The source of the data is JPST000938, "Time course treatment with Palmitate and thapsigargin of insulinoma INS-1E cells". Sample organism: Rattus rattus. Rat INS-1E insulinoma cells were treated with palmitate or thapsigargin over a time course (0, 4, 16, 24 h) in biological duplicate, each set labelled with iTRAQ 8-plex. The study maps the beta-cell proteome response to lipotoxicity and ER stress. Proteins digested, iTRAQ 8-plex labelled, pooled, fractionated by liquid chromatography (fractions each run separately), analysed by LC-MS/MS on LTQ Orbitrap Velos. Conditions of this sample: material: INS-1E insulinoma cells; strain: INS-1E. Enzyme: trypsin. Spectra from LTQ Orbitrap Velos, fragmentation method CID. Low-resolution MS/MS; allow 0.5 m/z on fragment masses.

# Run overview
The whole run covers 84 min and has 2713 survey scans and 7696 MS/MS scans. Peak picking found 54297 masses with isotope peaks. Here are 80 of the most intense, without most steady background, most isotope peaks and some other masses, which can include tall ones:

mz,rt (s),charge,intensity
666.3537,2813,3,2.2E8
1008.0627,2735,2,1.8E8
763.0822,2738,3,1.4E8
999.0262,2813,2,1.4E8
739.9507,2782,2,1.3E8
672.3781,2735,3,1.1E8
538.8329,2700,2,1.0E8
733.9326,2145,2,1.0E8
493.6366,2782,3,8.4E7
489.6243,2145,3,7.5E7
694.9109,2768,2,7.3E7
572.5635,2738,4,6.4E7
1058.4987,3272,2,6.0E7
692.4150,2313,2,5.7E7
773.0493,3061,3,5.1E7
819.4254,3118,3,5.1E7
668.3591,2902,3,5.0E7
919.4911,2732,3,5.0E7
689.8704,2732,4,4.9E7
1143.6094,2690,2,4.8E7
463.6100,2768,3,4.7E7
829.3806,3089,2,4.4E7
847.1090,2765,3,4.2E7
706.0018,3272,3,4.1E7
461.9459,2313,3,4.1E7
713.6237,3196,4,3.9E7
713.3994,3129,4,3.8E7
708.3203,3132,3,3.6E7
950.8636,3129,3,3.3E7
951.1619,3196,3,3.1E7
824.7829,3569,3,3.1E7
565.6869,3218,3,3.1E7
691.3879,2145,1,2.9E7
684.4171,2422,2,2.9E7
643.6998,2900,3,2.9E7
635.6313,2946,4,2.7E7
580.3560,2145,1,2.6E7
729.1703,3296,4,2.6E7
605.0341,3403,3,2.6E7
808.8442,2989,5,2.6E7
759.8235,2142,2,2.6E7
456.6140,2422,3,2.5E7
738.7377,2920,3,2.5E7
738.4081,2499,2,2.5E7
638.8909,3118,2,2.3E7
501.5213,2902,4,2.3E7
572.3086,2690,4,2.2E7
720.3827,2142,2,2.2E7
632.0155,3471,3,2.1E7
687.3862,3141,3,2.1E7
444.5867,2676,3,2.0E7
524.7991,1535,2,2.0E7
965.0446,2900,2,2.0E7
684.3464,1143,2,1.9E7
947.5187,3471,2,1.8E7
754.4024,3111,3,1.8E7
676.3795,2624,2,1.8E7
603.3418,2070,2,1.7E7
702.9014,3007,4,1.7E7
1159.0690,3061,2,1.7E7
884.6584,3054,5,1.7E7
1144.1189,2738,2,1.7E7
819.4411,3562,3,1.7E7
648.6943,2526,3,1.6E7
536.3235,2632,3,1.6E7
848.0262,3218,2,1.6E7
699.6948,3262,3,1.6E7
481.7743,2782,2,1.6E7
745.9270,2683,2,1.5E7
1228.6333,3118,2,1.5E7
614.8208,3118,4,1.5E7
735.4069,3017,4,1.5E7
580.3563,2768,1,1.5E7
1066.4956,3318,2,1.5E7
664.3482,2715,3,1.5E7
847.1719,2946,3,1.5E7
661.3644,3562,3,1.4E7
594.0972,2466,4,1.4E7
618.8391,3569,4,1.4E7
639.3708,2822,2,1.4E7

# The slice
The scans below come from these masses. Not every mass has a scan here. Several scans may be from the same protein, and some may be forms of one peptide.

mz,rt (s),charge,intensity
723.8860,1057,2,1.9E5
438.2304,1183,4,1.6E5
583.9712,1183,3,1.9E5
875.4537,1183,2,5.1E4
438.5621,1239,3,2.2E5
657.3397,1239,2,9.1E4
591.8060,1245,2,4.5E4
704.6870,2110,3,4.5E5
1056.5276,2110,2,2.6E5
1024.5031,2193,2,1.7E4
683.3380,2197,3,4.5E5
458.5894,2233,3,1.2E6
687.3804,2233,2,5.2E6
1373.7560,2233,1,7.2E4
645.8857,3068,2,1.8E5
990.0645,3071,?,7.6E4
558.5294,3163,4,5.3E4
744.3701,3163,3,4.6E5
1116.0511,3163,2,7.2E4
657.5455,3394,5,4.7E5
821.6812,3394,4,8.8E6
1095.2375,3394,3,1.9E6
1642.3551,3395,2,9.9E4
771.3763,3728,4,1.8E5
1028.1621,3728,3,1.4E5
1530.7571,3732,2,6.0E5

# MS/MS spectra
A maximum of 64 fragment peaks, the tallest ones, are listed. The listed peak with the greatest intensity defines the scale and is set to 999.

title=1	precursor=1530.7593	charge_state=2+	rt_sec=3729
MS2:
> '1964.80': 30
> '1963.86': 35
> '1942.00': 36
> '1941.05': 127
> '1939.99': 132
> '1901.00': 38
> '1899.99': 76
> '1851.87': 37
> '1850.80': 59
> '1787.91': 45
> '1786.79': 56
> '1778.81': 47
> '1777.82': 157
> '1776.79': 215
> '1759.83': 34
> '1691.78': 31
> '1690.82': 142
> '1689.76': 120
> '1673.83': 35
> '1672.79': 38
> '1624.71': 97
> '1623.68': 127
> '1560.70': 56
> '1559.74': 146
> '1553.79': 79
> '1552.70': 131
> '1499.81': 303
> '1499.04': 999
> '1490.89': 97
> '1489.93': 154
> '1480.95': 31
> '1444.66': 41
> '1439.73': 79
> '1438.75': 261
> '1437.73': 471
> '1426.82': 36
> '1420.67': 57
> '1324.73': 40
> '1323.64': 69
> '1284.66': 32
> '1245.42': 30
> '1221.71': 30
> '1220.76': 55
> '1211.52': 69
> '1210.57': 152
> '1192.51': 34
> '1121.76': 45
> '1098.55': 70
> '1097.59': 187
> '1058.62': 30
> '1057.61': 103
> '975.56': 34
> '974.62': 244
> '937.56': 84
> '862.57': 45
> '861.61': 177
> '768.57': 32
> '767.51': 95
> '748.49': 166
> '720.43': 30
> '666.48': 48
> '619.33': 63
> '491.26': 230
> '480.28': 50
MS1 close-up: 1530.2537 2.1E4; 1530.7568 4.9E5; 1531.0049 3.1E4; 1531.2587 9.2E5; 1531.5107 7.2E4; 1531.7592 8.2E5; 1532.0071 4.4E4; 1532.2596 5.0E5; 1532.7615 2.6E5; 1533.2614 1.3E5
Likeliest peptide: (+304.21)-ADQELLM(+15.99)YSHDNIIC(+57.02)GITSVAFSR
Match probability: 99%
Protein: Guanine nucleotide-binding protein G(I)/G(S)/G(T) subunit beta-2 (Gnb2, P54313, Rattus norvegicus)
Assigned peaks: 480.28 = y4, 666.48 = y6, 767.51 = y7, 937.56 = y9, 1097.59 = y10, 1210.57 = y11, 1323.64 = y12, 1437.73 = y13, 1552.70 = y14, 1689.76 = y15, 1776.79 = y16, 1939.99 = y17, 491.26 = b2, 619.33 = b3, 748.49 = b4, 861.61 = b5, 974.62 = b6, 1121.76 = b7, 1284.66 = b8, 1623.68 = b11, 1850.80 = b13, 1963.86 = b14, 1192.51 = y11-H2O, 1420.67 = y13-NH3, 1672.79 = y15-NH3, 1759.83 = y16-NH3, 720.43 = a4, 1480.95 = a10, 768.57 = y7 M+1, 975.56 = b6 M+1, 1098.55 = y10 M+1, 1211.52 = y11 M+1, 1324.73 = y12 M+1, 1438.75 = y13 M+1, 1553.79 = y14 M+1, 1624.71 = b11 M+1, 1673.83 = y15-NH3 M+1, 1690.82 = y15 M+1, 1777.82 = y16 M+1, 1851.87 = b13 M+1, 1941.05 = y17 M+1, 1964.80 = b14 M+1

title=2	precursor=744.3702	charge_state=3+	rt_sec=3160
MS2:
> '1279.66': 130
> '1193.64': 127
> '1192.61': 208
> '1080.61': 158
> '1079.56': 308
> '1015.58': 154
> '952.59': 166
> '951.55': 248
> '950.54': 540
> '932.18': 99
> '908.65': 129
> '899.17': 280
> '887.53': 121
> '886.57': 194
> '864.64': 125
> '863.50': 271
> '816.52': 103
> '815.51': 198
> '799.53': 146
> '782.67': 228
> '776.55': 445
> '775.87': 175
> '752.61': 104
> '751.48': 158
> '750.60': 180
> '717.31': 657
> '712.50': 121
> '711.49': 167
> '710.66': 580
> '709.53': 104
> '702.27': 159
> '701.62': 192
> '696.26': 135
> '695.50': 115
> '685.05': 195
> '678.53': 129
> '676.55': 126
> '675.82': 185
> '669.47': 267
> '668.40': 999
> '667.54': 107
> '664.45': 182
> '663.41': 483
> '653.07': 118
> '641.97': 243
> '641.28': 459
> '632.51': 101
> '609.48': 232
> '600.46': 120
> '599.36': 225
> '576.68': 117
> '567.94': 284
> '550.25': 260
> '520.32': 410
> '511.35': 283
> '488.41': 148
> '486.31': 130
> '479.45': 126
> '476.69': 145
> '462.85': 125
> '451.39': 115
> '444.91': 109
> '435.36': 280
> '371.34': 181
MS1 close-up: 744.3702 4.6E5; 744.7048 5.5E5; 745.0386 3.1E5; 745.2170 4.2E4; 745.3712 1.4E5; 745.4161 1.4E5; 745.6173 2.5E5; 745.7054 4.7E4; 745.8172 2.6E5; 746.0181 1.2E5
Likeliest peptide: (+304.21)-TFDM(+15.99)HSLESSLIDIM(+15.99)R
Match probability: 99%
Protein: Cytoplasmic polyadenylation element binding protein 4 (Cpeb4, A0A0G2K3Y6, Rattus norvegicus)
Assigned peaks: 435.36 = y3, 550.25 = y4, 663.41 = y5, 776.55 = y6, 863.50 = y7, 950.54 = y8, 1079.56 = y9, 1192.61 = y10, 1279.66 = y11, 782.67 = y13^2+, 668.40 = b3, 815.51 = b4, 520.32 = b6^2+, 641.28 = b8^2+, 685.05 = b9^2+, 899.17 = b13^2+, 632.51 = b8-H2O^2+, 675.82 = b9-H2O^2+, 775.87 = b11-H2O^2+, 664.45 = y5 M+1, 669.47 = b3 M+1, 816.52 = b4 M+1, 864.64 = y7 M+1, 951.55 = y8 M+1, 1080.61 = y9 M+1, 1193.64 = y10 M+1

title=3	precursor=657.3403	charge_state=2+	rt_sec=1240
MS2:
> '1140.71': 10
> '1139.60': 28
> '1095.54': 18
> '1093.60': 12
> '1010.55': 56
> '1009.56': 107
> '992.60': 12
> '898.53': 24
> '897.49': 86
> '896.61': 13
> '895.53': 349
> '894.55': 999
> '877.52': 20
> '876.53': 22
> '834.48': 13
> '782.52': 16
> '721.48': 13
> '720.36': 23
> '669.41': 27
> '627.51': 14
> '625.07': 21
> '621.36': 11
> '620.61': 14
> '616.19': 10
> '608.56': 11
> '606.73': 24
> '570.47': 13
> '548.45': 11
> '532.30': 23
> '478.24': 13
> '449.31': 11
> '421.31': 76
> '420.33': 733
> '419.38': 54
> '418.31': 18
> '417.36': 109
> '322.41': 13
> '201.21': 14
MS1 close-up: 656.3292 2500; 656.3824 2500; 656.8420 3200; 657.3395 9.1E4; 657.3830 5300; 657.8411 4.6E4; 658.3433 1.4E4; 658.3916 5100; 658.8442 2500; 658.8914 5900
Likeliest peptide: (+304.21)-DPQHDLER
Match probability: 99%
Protein: Cytochrome b-c1 complex subunit Rieske, mitochondrial (Uqcrfs1, P20788, Rattus norvegicus)
Assigned peaks: 417.36 = y3, 532.30 = y4, 669.41 = y5, 894.55 = y7, 420.33 = b1, 782.52 = b4, 897.49 = b5, 1010.55 = b6, 1139.60 = b7, 876.53 = y7-H2O, 992.60 = b6-H2O, 418.31 = y3 M+1, 421.31 = b1 M+1, 895.53 = y7 M+1, 898.53 = b5 M+1, 1140.71 = b7 M+1

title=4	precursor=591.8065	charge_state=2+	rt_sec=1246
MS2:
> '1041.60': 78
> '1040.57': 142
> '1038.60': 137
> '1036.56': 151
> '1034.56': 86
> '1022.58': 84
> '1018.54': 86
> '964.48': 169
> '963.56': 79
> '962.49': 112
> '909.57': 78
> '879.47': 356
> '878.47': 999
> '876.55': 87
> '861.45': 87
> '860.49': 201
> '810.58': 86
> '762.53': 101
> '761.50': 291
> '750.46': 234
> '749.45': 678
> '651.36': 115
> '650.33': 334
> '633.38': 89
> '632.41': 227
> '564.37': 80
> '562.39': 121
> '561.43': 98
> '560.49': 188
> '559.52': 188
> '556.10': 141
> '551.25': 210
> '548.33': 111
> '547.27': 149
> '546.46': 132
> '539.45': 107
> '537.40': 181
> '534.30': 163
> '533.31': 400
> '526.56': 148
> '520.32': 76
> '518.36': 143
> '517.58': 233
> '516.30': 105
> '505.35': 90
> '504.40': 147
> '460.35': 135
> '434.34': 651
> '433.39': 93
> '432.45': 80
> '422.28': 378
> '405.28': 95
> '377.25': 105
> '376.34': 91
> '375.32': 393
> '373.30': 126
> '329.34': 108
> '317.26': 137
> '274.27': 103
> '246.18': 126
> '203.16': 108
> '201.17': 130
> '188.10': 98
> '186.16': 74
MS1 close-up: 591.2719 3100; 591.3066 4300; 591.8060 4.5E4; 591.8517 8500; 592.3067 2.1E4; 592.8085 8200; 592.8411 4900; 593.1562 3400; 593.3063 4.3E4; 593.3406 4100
Likeliest peptide: (+304.21)-EVVESC(+57.02)R
Match probability: 85%
Other possibilities: another sequence or form (15%)
Protein: UDP-glucose 6-dehydrogenase (Ugdh, A6JDD9, Rattus norvegicus)
Assigned peaks: 422.28 = y3, 551.25 = y4, 650.33 = y5, 749.45 = y6, 375.32 = y6^2+, 434.34 = b1, 533.31 = b2, 632.41 = b3, 761.50 = b4, 534.30 = b2 M+1, 633.38 = b3 M+1, 651.36 = y5 M+1, 750.46 = y6 M+1, 762.53 = b4 M+1

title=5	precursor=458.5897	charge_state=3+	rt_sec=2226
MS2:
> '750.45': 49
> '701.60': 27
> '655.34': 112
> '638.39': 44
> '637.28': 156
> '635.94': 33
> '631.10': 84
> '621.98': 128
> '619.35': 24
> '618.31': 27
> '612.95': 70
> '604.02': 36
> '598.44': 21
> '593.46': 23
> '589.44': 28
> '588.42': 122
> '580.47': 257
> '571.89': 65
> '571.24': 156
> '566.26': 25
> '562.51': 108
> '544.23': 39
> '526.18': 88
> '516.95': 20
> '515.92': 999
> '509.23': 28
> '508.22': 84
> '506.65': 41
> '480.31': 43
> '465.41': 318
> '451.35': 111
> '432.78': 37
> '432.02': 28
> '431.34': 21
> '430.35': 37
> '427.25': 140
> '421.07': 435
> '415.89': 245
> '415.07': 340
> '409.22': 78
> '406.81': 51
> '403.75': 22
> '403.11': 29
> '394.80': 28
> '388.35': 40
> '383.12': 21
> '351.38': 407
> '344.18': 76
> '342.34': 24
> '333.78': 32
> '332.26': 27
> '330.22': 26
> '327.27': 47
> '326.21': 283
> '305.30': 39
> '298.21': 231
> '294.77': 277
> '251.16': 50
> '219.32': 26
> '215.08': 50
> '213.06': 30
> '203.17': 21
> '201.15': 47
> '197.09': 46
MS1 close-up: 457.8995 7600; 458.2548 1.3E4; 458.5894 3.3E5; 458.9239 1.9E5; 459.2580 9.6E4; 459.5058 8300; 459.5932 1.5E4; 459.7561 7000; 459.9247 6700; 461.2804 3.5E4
Likeliest peptide: (+42.01)-ATETVELHK(+304.21)
Match probability: 99%
Protein: SAP domain-containing ribonucleoprotein (Sarnp, Q498U4, Rattus norvegicus)
Assigned peaks: 451.35 = y1, 588.42 = y2, 294.77 = y2^2+, 701.60 = y3, 351.38 = y3^2+, 465.41 = y5^2+, 515.92 = y6^2+, 580.47 = y7^2+, 631.10 = y8^2+, 421.07 = y8^3+, 215.08 = b2, 344.18 = b3, 544.23 = b5, 621.98 = y8-H2O^2+, 326.21 = b3-H2O, 427.25 = b4-H2O, 526.18 = b5-H2O, 655.34 = b6-H2O, 589.44 = y2 M+1

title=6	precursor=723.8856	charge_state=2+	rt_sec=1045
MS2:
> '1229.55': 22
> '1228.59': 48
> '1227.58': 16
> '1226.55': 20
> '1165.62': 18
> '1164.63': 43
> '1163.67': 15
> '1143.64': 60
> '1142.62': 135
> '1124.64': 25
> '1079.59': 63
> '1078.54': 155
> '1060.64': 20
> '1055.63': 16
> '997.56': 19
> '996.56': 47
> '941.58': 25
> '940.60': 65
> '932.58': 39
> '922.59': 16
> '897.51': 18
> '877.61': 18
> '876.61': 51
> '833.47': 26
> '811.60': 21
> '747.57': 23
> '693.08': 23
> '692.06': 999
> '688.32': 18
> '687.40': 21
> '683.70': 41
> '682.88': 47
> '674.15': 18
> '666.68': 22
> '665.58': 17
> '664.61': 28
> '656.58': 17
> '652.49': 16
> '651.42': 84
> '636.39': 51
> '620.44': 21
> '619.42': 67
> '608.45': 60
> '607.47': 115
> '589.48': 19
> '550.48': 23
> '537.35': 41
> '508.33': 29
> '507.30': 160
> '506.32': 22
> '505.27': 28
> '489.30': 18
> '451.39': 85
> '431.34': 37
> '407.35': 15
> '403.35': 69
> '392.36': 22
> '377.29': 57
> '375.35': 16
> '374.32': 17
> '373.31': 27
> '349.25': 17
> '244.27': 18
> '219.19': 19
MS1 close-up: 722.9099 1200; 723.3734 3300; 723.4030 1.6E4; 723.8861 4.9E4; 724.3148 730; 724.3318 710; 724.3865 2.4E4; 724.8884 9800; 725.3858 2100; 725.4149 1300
Likeliest peptide: (+304.21)-SDEM(+15.99)NVK(+304.21)
Match probability: 90%
Protein: Myosin light polypeptide 6 (Myl6, Q64119, Rattus norvegicus)
Assigned peaks: 451.39 = y1, 550.48 = y2, 664.61 = y3, 811.60 = y4, 940.60 = y5, 392.36 = b1, 507.30 = b2, 636.39 = b3, 996.56 = b6, 508.33 = b2 M+1, 941.58 = y5 M+1, 997.56 = b6 M+1

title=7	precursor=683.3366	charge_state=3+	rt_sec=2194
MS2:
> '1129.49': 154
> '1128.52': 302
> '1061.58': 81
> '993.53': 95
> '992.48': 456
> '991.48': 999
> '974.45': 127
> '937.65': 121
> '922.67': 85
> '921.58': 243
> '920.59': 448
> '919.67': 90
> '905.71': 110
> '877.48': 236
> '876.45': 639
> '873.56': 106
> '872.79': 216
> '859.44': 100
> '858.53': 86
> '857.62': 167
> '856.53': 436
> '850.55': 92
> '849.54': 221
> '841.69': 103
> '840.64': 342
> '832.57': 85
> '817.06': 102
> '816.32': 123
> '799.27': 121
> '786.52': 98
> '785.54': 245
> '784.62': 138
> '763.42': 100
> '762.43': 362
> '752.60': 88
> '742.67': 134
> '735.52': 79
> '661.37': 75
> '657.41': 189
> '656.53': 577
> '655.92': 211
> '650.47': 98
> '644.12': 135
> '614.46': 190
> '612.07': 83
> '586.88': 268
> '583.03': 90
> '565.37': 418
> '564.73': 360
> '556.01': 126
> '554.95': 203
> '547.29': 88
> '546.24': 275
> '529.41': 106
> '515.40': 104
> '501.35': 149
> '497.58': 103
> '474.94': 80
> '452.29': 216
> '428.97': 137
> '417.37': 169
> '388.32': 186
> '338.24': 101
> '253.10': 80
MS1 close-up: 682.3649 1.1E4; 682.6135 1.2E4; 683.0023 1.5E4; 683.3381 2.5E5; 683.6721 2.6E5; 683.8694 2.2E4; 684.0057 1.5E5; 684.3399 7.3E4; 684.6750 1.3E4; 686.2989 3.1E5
Likeliest peptide: (+304.21)-M(+15.99)ILGNAHDNSEELER
Match probability: 99%
Protein: Uncharacterized protein RGD1561893_predicted (RGD1561893_predicted, A6IP01, Rattus norvegicus)
Assigned peaks: 417.37 = y3, 546.24 = y4, 338.24 = y5^2+, 762.43 = y6, 876.45 = y7, 991.48 = y8, 1128.52 = y9, 564.73 = y9^2+, 742.67 = y13^2+, 799.27 = y14^2+, 452.29 = b1, 565.37 = b2, 735.52 = b4, 849.54 = b5, 920.59 = b6, 529.41 = b7^2+, 586.88 = b8^2+, 644.12 = b9^2+, 937.65 = b14^2+, 859.44 = y7-NH3, 974.45 = y8-NH3, 661.37 = b3-NH3, 650.47 = a3, 547.29 = y4 M+1, 763.42 = y6 M+1, 850.55 = b5 M+1, 877.48 = y7 M+1, 921.58 = b6 M+1, 992.48 = y8 M+1, 1129.49 = y9 M+1

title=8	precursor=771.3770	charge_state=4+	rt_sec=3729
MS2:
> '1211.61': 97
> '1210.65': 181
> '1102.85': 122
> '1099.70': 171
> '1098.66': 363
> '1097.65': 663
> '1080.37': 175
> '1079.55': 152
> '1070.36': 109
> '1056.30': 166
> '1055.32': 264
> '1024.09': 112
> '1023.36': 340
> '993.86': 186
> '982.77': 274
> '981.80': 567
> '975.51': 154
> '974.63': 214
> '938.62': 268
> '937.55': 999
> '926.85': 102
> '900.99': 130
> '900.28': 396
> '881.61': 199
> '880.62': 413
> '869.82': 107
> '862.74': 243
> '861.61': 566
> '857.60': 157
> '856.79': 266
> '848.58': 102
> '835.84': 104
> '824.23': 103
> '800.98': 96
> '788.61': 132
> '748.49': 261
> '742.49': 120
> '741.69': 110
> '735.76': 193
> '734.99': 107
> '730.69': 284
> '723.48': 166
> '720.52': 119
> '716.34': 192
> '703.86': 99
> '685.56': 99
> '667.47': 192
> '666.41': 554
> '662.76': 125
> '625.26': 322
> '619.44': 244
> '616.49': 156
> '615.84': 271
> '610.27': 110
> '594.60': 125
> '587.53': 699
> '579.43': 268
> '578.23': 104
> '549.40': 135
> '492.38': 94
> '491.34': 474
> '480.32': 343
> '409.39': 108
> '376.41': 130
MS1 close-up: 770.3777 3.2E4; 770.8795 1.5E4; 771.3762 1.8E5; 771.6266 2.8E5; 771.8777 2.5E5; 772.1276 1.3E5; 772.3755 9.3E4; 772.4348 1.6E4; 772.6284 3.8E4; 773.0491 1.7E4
Compared with scan 1, the neutral mass is about 21.97 Da heavier. Shared peaks include scan 1's b4, b5, b6, y4, y6, y9, y10 and y11.
Likeliest peptide: (+304.21)-ADQELLM(+15.99)YSHDNIIC(+57.02)GITSVAFSR plus a sodium ion in place of a proton (+21.982 Da), site not determined
Match probability: 85%
Other possibilities: another sequence or form (15%)
Protein: Guanine nucleotide-binding protein G(I)/G(S)/G(T) subunit beta-2 (Gnb2, P54313, Rattus norvegicus)
Assigned peaks: 409.39 = y3, 480.32 = y4, 579.43 = y5, 666.41 = y6, 880.62 = y8, 937.55 = y9, 1097.65 = y10, 549.40 = y10^2+, 1210.65 = y11, 856.79 = y15^2+, 900.28 = y16^2+, 981.80 = y17^2+, 1055.32 = y18^2+, 376.41 = b1, 491.34 = b2, 619.44 = b3, 748.49 = b4, 861.61 = b5, 974.63 = b6, 993.86 = b14^2+, 720.52 = a4, 492.38 = b2 M+1, 667.47 = y6 M+1, 862.74 = b5 M+1, 881.61 = y8 M+1, 938.62 = y9 M+1, 975.51 = b6 M+1, 1098.66 = y10 M+1, 1211.61 = y11 M+1

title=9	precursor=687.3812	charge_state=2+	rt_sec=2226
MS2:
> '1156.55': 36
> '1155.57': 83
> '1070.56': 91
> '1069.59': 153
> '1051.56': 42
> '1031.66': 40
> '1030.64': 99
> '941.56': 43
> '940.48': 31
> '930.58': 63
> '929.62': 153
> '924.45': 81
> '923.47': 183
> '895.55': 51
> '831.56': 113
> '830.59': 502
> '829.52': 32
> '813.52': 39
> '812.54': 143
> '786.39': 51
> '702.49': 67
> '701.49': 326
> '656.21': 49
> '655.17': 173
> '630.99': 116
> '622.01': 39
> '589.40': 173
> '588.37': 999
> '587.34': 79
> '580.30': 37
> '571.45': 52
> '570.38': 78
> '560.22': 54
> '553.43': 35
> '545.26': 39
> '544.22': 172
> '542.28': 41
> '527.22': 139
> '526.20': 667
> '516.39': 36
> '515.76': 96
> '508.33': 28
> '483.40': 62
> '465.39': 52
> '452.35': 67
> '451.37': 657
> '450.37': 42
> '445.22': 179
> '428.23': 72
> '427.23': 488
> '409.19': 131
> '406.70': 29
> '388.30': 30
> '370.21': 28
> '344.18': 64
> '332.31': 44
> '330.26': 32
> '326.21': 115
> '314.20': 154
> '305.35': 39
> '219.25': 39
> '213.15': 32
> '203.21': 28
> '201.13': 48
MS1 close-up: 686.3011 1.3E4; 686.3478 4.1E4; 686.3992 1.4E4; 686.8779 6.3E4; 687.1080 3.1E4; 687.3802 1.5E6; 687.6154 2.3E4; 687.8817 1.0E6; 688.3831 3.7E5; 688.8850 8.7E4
Same neutral mass as scan 5, in a different charge state and at about the same time. The peaks in common include scan 5's b3, b5, y1, y2, y3, y5^2+, y6^2+ and y8^2+.
Likeliest peptide: (+42.01)-ATETVELHK(+304.21)
Match probability: 99%
Protein: SAP domain-containing ribonucleoprotein (Sarnp, Q498U4, Rattus norvegicus)
Assigned peaks: 451.37 = y1, 588.37 = y2, 701.49 = y3, 830.59 = y4, 929.62 = y5, 465.39 = y5^2+, 1030.64 = y6, 515.76 = y6^2+, 630.99 = y8^2+, 344.18 = b3, 445.22 = b4, 544.22 = b5, 786.39 = b7, 923.47 = b8, 570.38 = y2-H2O, 812.54 = y4-H2O, 326.21 = b3-H2O, 427.23 = b4-H2O, 526.20 = b5-H2O, 895.55 = a8, 428.23 = b4-H2O M+1, 452.35 = y1 M+1, 527.22 = b5-H2O M+1, 545.26 = b5 M+1, 589.40 = y2 M+1, 702.49 = y3 M+1, 831.56 = y4 M+1, 924.45 = b8 M+1, 930.58 = y5 M+1, 1031.66 = y6 M+1

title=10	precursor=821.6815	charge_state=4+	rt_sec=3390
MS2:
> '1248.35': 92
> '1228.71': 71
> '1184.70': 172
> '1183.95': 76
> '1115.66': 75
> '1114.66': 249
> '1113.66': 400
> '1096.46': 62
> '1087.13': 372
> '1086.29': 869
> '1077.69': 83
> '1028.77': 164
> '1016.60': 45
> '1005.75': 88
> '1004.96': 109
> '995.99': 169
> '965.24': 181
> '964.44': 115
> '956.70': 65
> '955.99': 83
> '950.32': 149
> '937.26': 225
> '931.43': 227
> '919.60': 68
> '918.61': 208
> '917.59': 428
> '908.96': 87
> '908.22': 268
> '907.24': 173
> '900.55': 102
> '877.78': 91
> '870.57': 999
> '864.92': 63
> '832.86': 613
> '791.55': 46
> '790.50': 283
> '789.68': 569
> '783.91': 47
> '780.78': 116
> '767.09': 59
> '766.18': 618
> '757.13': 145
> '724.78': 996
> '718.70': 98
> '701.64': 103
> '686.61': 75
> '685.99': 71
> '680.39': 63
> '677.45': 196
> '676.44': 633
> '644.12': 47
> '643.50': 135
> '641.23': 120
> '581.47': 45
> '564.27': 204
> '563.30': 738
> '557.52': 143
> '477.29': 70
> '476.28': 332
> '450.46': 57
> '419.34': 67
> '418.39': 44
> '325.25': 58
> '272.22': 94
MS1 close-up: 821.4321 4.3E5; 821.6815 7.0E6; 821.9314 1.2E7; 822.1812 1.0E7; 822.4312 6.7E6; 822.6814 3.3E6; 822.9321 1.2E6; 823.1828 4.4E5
Likeliest peptide: (+304.21)-LYVELHRGEEPGQDQDPVQLLSGFPR
Match probability: 99%
Protein: UBX domain-containing protein 1 (Ubxn1, Q499N6, Rattus norvegicus)
Assigned peaks: 272.22 = y2, 419.34 = y3, 476.28 = y4, 563.30 = y5, 676.44 = y6, 917.59 = y8, 1016.60 = y9, 1113.66 = y10, 557.52 = y10^2+, 1228.71 = y11, 877.78 = y16^2+, 418.39 = b1, 581.47 = b2, 680.39 = b3, 701.64 = b9^2+, 766.18 = b10^2+, 907.24 = b13^2+, 964.44 = b14^2+, 643.50 = b14^3+, 1028.77 = b15^2+, 1086.29 = b16^2+, 724.78 = b16^3+, 1248.35 = b19^2+, 832.86 = b19^3+, 870.57 = b20^3+, 908.22 = b21^3+, 1004.96 = b24^3+, 900.55 = y8-NH3, 757.13 = b17^3+ or b10-H2O^2+, 789.68 = y7 or b18^3+, 477.29 = y4 M+1, 564.27 = y5 M+1, 677.45 = y6 M+1, 918.61 = y8 M+1, 1114.66 = y10 M+1

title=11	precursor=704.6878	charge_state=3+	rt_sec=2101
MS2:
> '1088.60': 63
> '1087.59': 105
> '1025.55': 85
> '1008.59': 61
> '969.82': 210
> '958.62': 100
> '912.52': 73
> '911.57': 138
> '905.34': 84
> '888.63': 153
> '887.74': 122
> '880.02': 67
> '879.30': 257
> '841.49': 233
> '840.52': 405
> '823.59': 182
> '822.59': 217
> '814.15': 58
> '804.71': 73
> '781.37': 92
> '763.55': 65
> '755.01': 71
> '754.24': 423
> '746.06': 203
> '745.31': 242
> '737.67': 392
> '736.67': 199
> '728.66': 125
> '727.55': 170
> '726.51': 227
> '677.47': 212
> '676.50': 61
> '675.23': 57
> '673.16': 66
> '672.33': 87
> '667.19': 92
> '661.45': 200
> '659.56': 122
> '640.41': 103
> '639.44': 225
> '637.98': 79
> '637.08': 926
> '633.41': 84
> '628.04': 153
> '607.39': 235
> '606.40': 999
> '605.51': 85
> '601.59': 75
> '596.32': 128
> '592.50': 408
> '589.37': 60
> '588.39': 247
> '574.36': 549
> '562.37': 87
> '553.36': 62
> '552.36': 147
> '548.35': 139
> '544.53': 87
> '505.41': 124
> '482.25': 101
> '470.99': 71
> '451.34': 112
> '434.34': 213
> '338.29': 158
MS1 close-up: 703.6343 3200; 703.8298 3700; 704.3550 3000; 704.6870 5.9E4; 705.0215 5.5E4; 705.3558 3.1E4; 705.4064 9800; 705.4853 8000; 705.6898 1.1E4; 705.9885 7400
Likeliest peptide: (+304.21)-EATPPSAENANSSTLYR
Match probability: 99%
Protein: Serine/threonine-protein kinase PAK 3 (Pak3, Q62829, Rattus norvegicus)
Assigned peaks: 338.29 = y2, 451.34 = y3, 552.36 = y4, 639.44 = y5, 726.51 = y6, 840.52 = y7, 911.57 = y8, 1025.55 = y9, 754.24 = y14^2+, 804.71 = y15^2+, 434.34 = b1, 505.41 = b2, 606.40 = b3, 958.62 = b7, 1087.59 = b8, 544.53 = b8^2+, 601.59 = b9^2+, 637.08 = b10^2+, 737.67 = b12^2+, 969.82 = b16^2+, 1008.59 = y9-NH3, 588.39 = b3-H2O, 592.50 = b9-H2O^2+, 628.04 = b10-H2O^2+, 822.59 = b14-H2O^2+ or y7-H2O, 553.36 = y4 M+1, 589.37 = b3-H2O M+1, 607.39 = b3 M+1, 640.41 = y5 M+1, 841.49 = y7 M+1, 912.52 = y8 M+1, 1088.60 = b8 M+1

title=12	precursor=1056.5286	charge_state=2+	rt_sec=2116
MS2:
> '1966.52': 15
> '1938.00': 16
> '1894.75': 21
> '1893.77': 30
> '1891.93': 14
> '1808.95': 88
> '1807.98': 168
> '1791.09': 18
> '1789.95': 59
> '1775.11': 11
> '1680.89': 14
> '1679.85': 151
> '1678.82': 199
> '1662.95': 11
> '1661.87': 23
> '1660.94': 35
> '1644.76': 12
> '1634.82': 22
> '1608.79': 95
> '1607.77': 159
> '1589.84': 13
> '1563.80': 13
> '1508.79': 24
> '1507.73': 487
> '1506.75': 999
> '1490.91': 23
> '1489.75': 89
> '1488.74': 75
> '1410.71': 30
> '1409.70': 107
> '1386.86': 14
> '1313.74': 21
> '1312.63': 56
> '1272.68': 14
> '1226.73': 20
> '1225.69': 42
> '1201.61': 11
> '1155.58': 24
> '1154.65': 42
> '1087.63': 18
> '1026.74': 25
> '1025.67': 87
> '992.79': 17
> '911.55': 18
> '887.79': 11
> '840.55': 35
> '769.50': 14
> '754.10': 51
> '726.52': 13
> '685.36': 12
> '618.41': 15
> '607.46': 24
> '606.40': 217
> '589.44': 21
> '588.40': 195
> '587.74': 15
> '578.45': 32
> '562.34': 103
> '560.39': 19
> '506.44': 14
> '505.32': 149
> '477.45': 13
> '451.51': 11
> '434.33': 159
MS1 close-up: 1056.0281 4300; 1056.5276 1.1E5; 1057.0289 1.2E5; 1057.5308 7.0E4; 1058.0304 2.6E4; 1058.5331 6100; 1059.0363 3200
Same neutral mass as scan 11, at another charge and at about the same time. The peaks in common include that scan's b1, b2, b3, b8, y7, y9 and y14^2+.
Likeliest peptide: (+304.21)-EATPPSAENANSSTLYR
Match probability: 99%
Protein: Serine/threonine-protein kinase PAK 3 (Pak3, Q62829, Rattus norvegicus)
Assigned peaks: 840.55 = y7, 1025.67 = y9, 1154.65 = y10, 1225.69 = y11, 1312.63 = y12, 1409.70 = y13, 1506.75 = y14, 754.10 = y14^2+, 1607.77 = y15, 1678.82 = y16, 434.33 = b1, 505.32 = b2, 606.40 = b3, 1087.63 = b8, 1201.61 = b9, 1272.68 = b10, 1938.00 = b16, 1488.74 = y14-H2O, 1489.75 = y14-NH3, 1589.84 = y15-H2O, 1660.94 = y16-H2O, 588.40 = b3-H2O, 1644.76 = b14-NH3, 578.45 = a3, 506.44 = b2 M+1, 589.44 = b3-H2O M+1, 607.46 = b3 M+1, 1026.74 = y9 M+1, 1155.58 = y10 M+1, 1226.73 = y11 M+1, 1313.74 = y12 M+1, 1410.71 = y13 M+1, 1490.91 = y14-NH3 M+1, 1507.73 = y14 M+1, 1608.79 = y15 M+1, 1679.85 = y16 M+1

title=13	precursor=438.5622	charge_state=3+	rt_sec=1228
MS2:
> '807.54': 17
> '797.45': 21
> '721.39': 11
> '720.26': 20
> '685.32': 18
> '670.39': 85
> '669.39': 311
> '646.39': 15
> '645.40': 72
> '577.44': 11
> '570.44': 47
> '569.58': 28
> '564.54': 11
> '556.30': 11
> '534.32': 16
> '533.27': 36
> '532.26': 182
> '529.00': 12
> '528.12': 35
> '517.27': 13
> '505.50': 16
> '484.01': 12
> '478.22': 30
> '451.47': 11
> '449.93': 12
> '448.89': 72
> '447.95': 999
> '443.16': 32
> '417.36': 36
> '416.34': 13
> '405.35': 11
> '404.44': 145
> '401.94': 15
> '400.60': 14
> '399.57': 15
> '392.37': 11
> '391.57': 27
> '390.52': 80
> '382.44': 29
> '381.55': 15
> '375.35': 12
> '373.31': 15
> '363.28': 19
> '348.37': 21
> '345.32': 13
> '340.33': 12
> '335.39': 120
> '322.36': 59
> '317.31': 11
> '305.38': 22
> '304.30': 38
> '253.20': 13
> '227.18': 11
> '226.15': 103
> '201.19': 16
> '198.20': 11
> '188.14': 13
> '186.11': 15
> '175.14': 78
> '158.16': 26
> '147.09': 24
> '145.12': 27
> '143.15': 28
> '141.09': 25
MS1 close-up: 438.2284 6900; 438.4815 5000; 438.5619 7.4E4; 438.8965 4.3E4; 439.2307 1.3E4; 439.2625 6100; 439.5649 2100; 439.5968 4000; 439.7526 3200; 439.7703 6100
The same neutral mass as scan 3, at another charge and at about the same time. Shared peaks include that scan's y3, y4 and y5.
Likeliest peptide: (+304.21)-DPQHDLER
Match probability: 99%
Protein: Cytochrome b-c1 complex subunit Rieske, mitochondrial (Uqcrfs1, P20788, Rattus norvegicus)
Assigned peaks: 175.14 = y1, 304.30 = y2, 417.36 = y3, 532.26 = y4, 669.39 = y5, 335.39 = y5^2+, 797.45 = y6, 447.95 = y7^2+, 645.40 = b3, 570.44 = b7^2+, 158.16 = y1-NH3, 533.27 = y4 M+1, 646.39 = b3 M+1, 670.39 = y5 M+1

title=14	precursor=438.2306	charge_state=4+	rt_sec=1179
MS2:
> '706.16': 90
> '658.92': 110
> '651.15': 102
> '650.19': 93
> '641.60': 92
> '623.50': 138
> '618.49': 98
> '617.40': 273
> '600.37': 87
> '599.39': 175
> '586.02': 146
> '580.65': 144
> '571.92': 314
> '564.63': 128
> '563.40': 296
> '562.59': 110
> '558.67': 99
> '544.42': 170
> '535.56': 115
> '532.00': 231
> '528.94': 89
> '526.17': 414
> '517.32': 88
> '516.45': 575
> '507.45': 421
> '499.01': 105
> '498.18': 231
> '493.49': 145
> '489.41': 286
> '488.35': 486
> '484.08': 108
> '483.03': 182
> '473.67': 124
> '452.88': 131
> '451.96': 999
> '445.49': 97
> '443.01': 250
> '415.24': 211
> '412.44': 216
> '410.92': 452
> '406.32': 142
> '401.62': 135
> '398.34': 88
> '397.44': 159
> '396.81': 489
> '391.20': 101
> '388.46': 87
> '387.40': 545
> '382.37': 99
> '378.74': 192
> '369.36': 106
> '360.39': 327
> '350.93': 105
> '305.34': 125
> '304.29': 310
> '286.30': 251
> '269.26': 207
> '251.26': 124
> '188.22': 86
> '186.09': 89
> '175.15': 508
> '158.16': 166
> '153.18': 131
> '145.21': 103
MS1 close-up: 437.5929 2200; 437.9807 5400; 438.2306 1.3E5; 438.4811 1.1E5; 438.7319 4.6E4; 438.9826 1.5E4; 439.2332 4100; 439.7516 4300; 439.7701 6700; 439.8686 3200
Likeliest peptide: (+304.21)-EEREEREALER
Match probability: 99%
Protein: UBX domain-containing protein 1 (Ubxn1, Q499N6, Rattus norvegicus)
Assigned peaks: 175.15 = y1, 304.29 = y2, 488.35 = y4, 617.40 = y5, 387.40 = y6^2+, 451.96 = y7^2+, 516.45 = y8^2+, 396.81 = y9^3+, 563.40 = b2, 360.39 = b3^2+, 526.17 = b10^3+, 158.16 = y1-NH3, 406.32 = a1, 618.49 = y5 M+1

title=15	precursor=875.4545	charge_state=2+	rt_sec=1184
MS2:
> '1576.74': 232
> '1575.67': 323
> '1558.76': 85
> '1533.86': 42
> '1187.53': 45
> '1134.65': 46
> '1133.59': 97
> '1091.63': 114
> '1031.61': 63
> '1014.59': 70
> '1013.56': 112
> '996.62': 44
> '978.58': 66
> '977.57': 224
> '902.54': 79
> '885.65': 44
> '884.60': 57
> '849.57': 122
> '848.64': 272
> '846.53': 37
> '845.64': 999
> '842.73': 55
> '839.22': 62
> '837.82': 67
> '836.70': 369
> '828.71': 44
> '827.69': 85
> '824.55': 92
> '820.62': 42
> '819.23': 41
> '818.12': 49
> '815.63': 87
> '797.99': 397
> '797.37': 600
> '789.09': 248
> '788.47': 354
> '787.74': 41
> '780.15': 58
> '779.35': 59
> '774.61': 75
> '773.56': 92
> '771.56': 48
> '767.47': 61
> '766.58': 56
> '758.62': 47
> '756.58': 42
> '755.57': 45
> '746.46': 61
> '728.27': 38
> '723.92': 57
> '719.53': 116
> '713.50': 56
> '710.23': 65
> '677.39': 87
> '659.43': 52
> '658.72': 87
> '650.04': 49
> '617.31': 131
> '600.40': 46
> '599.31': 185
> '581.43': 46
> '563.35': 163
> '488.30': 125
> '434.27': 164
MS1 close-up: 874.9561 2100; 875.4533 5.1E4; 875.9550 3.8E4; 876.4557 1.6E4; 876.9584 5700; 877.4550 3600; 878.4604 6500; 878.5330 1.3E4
The same neutral mass as scan 14, in a different charge state and at about the same time. Recurring here: that scan's b2, y4 and y5.
Likeliest peptide: (+304.21)-EEREEREALER
Match probability: 99%
Protein: UBX domain-containing protein 1 (Ubxn1, Q499N6, Rattus norvegicus)
Assigned peaks: 488.30 = y4, 617.31 = y5, 773.56 = y6, 902.54 = y7, 1031.61 = y8, 1187.53 = y9, 434.27 = b1, 563.35 = b2, 719.53 = b3, 848.64 = b4, 977.57 = b5, 1133.59 = b6, 1575.67 = b10, 788.47 = b10^2+, 599.31 = y5-H2O, 755.57 = y6-H2O, 884.60 = y7-H2O, 1013.56 = y8-H2O, 1558.76 = b10-NH3, 820.62 = a4, 849.57 = b4 M+1, 978.58 = b5 M+1, 1134.65 = b6 M+1, 1576.74 = b10 M+1

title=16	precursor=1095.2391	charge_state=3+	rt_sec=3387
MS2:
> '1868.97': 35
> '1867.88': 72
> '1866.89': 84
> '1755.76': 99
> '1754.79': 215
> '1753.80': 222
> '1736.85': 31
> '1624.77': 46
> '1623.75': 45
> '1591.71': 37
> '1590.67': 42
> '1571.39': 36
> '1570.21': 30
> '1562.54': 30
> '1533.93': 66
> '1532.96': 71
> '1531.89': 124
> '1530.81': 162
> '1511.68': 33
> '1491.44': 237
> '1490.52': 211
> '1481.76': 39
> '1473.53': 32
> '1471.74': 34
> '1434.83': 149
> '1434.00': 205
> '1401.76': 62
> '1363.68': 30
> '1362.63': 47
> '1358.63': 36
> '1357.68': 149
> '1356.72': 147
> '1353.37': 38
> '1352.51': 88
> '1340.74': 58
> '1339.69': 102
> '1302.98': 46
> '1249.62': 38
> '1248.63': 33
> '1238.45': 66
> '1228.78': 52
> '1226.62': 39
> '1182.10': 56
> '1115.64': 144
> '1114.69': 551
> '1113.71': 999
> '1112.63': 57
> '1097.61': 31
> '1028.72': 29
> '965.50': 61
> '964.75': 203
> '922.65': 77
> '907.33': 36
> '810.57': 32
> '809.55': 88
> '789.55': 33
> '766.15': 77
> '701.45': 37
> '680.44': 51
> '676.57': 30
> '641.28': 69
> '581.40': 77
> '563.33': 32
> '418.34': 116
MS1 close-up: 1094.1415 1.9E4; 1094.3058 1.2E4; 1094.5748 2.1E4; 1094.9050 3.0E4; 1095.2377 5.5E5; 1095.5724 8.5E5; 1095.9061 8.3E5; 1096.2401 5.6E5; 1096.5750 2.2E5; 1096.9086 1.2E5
Same neutral mass as scan 10, in a different charge state and at about the same time. Shared peaks include that scan's b3, b9^2+, b10^2+, b14^2+, b15^2+, y5, y10 and y11.
Likeliest peptide: (+304.21)-LYVELHRGEEPGQDQDPVQLLSGFPR
Match probability: 99%
Protein: UBX domain-containing protein 1 (Ubxn1, Q499N6, Rattus norvegicus)
Assigned peaks: 563.33 = y5, 789.55 = y7, 1113.71 = y10, 1228.78 = y11, 1356.72 = y12, 1471.74 = y13, 1753.80 = y16, 1238.45 = y22^2+, 1434.00 = y25^2+, 418.34 = b1, 581.40 = b2, 680.44 = b3, 809.55 = b4, 922.65 = b5, 1401.76 = b9, 701.45 = b9^2+, 1530.81 = b10, 766.15 = b10^2+, 964.75 = b14^2+, 1028.72 = b15^2+, 1339.69 = y12-NH3, 1736.85 = y16-NH3, 1352.51 = y24^2+ or b21-H2O^2+, 810.57 = b4 M+1, 1114.69 = y10 M+1, 1340.74 = y12-NH3 M+1, 1357.68 = y12 M+1, 1531.89 = b10 M+1, 1754.79 = y16 M+1

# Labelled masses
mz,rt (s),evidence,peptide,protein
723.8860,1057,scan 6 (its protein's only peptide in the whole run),(+304.21)-SDEM(+15.99)NVK(+304.21),Myl6 (rests on one peptide)
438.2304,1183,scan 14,(+304.21)-EEREEREALER,Ubxn1
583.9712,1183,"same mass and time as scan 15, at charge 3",(+304.21)-EEREEREALER,Ubxn1
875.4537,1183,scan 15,(+304.21)-EEREEREALER,Ubxn1
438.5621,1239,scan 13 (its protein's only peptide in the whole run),(+304.21)-DPQHDLER,Uqcrfs1 (rests on one peptide)
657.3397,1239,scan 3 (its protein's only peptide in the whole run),(+304.21)-DPQHDLER,Uqcrfs1 (rests on one peptide)
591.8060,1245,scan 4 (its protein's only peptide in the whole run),(+304.21)-EVVESC(+57.02)R,Ugdh (rests on one peptide)
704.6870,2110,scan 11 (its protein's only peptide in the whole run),(+304.21)-EATPPSAENANSSTLYR,Pak3 (rests on one peptide)
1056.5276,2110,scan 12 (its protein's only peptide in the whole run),(+304.21)-EATPPSAENANSSTLYR,Pak3 (rests on one peptide)
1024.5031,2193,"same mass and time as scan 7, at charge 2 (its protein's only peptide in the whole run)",(+304.21)-M(+15.99)ILGNAHDNSEELER,Uncharacterized protein RGD1561893_predicted (A6IP01) (rests on one peptide)
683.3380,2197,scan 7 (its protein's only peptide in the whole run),(+304.21)-M(+15.99)ILGNAHDNSEELER,Uncharacterized protein RGD1561893_predicted (A6IP01) (rests on one peptide)
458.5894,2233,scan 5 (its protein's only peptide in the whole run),(+42.01)-ATETVELHK(+304.21),Sarnp (rests on one peptide)
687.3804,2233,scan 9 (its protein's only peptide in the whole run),(+42.01)-ATETVELHK(+304.21),Sarnp (rests on one peptide)
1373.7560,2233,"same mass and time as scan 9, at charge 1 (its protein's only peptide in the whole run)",(+42.01)-ATETVELHK(+304.21),Sarnp (rests on one peptide)
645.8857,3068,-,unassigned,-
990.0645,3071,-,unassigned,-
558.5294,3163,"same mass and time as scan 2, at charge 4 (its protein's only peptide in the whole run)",(+304.21)-TFDM(+15.99)HSLESSLIDIM(+15.99)R,Cpeb4 (rests on one peptide)
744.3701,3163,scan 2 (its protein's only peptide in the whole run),(+304.21)-TFDM(+15.99)HSLESSLIDIM(+15.99)R,Cpeb4 (rests on one peptide)
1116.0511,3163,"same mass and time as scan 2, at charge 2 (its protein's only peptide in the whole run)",(+304.21)-TFDM(+15.99)HSLESSLIDIM(+15.99)R,Cpeb4 (rests on one peptide)
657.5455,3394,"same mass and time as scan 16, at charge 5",(+304.21)-LYVELHRGEEPGQDQDPVQLLSGFPR,Ubxn1
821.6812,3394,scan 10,(+304.21)-LYVELHRGEEPGQDQDPVQLLSGFPR,Ubxn1
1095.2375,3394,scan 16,(+304.21)-LYVELHRGEEPGQDQDPVQLLSGFPR,Ubxn1
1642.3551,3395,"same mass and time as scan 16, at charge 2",(+304.21)-LYVELHRGEEPGQDQDPVQLLSGFPR,Ubxn1
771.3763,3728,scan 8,"(+304.21)-ADQELLM(+15.99)YSHDNIIC(+57.02)GITSVAFSR and a sodium ion in place of a proton (+21.982 Da), position not fixed by the fragments",Gnb2
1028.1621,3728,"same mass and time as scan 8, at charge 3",(+304.21)-ADQELLM(+15.99)YSHDNIIC(+57.02)GITSVAFSR with a sodium ion in place of a proton (+21.982 Da) (unlocalised),Gnb2
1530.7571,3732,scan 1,(+304.21)-ADQELLM(+15.99)YSHDNIIC(+57.02)GITSVAFSR,Gnb2

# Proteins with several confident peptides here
- Scans 10, 14, 15 and 16: 2 peptides of UBX domain-containing protein 1 (Ubxn1, Q499N6, Rattus norvegicus). These scans cover residues 110-120 and 241-266 of its 297 residues.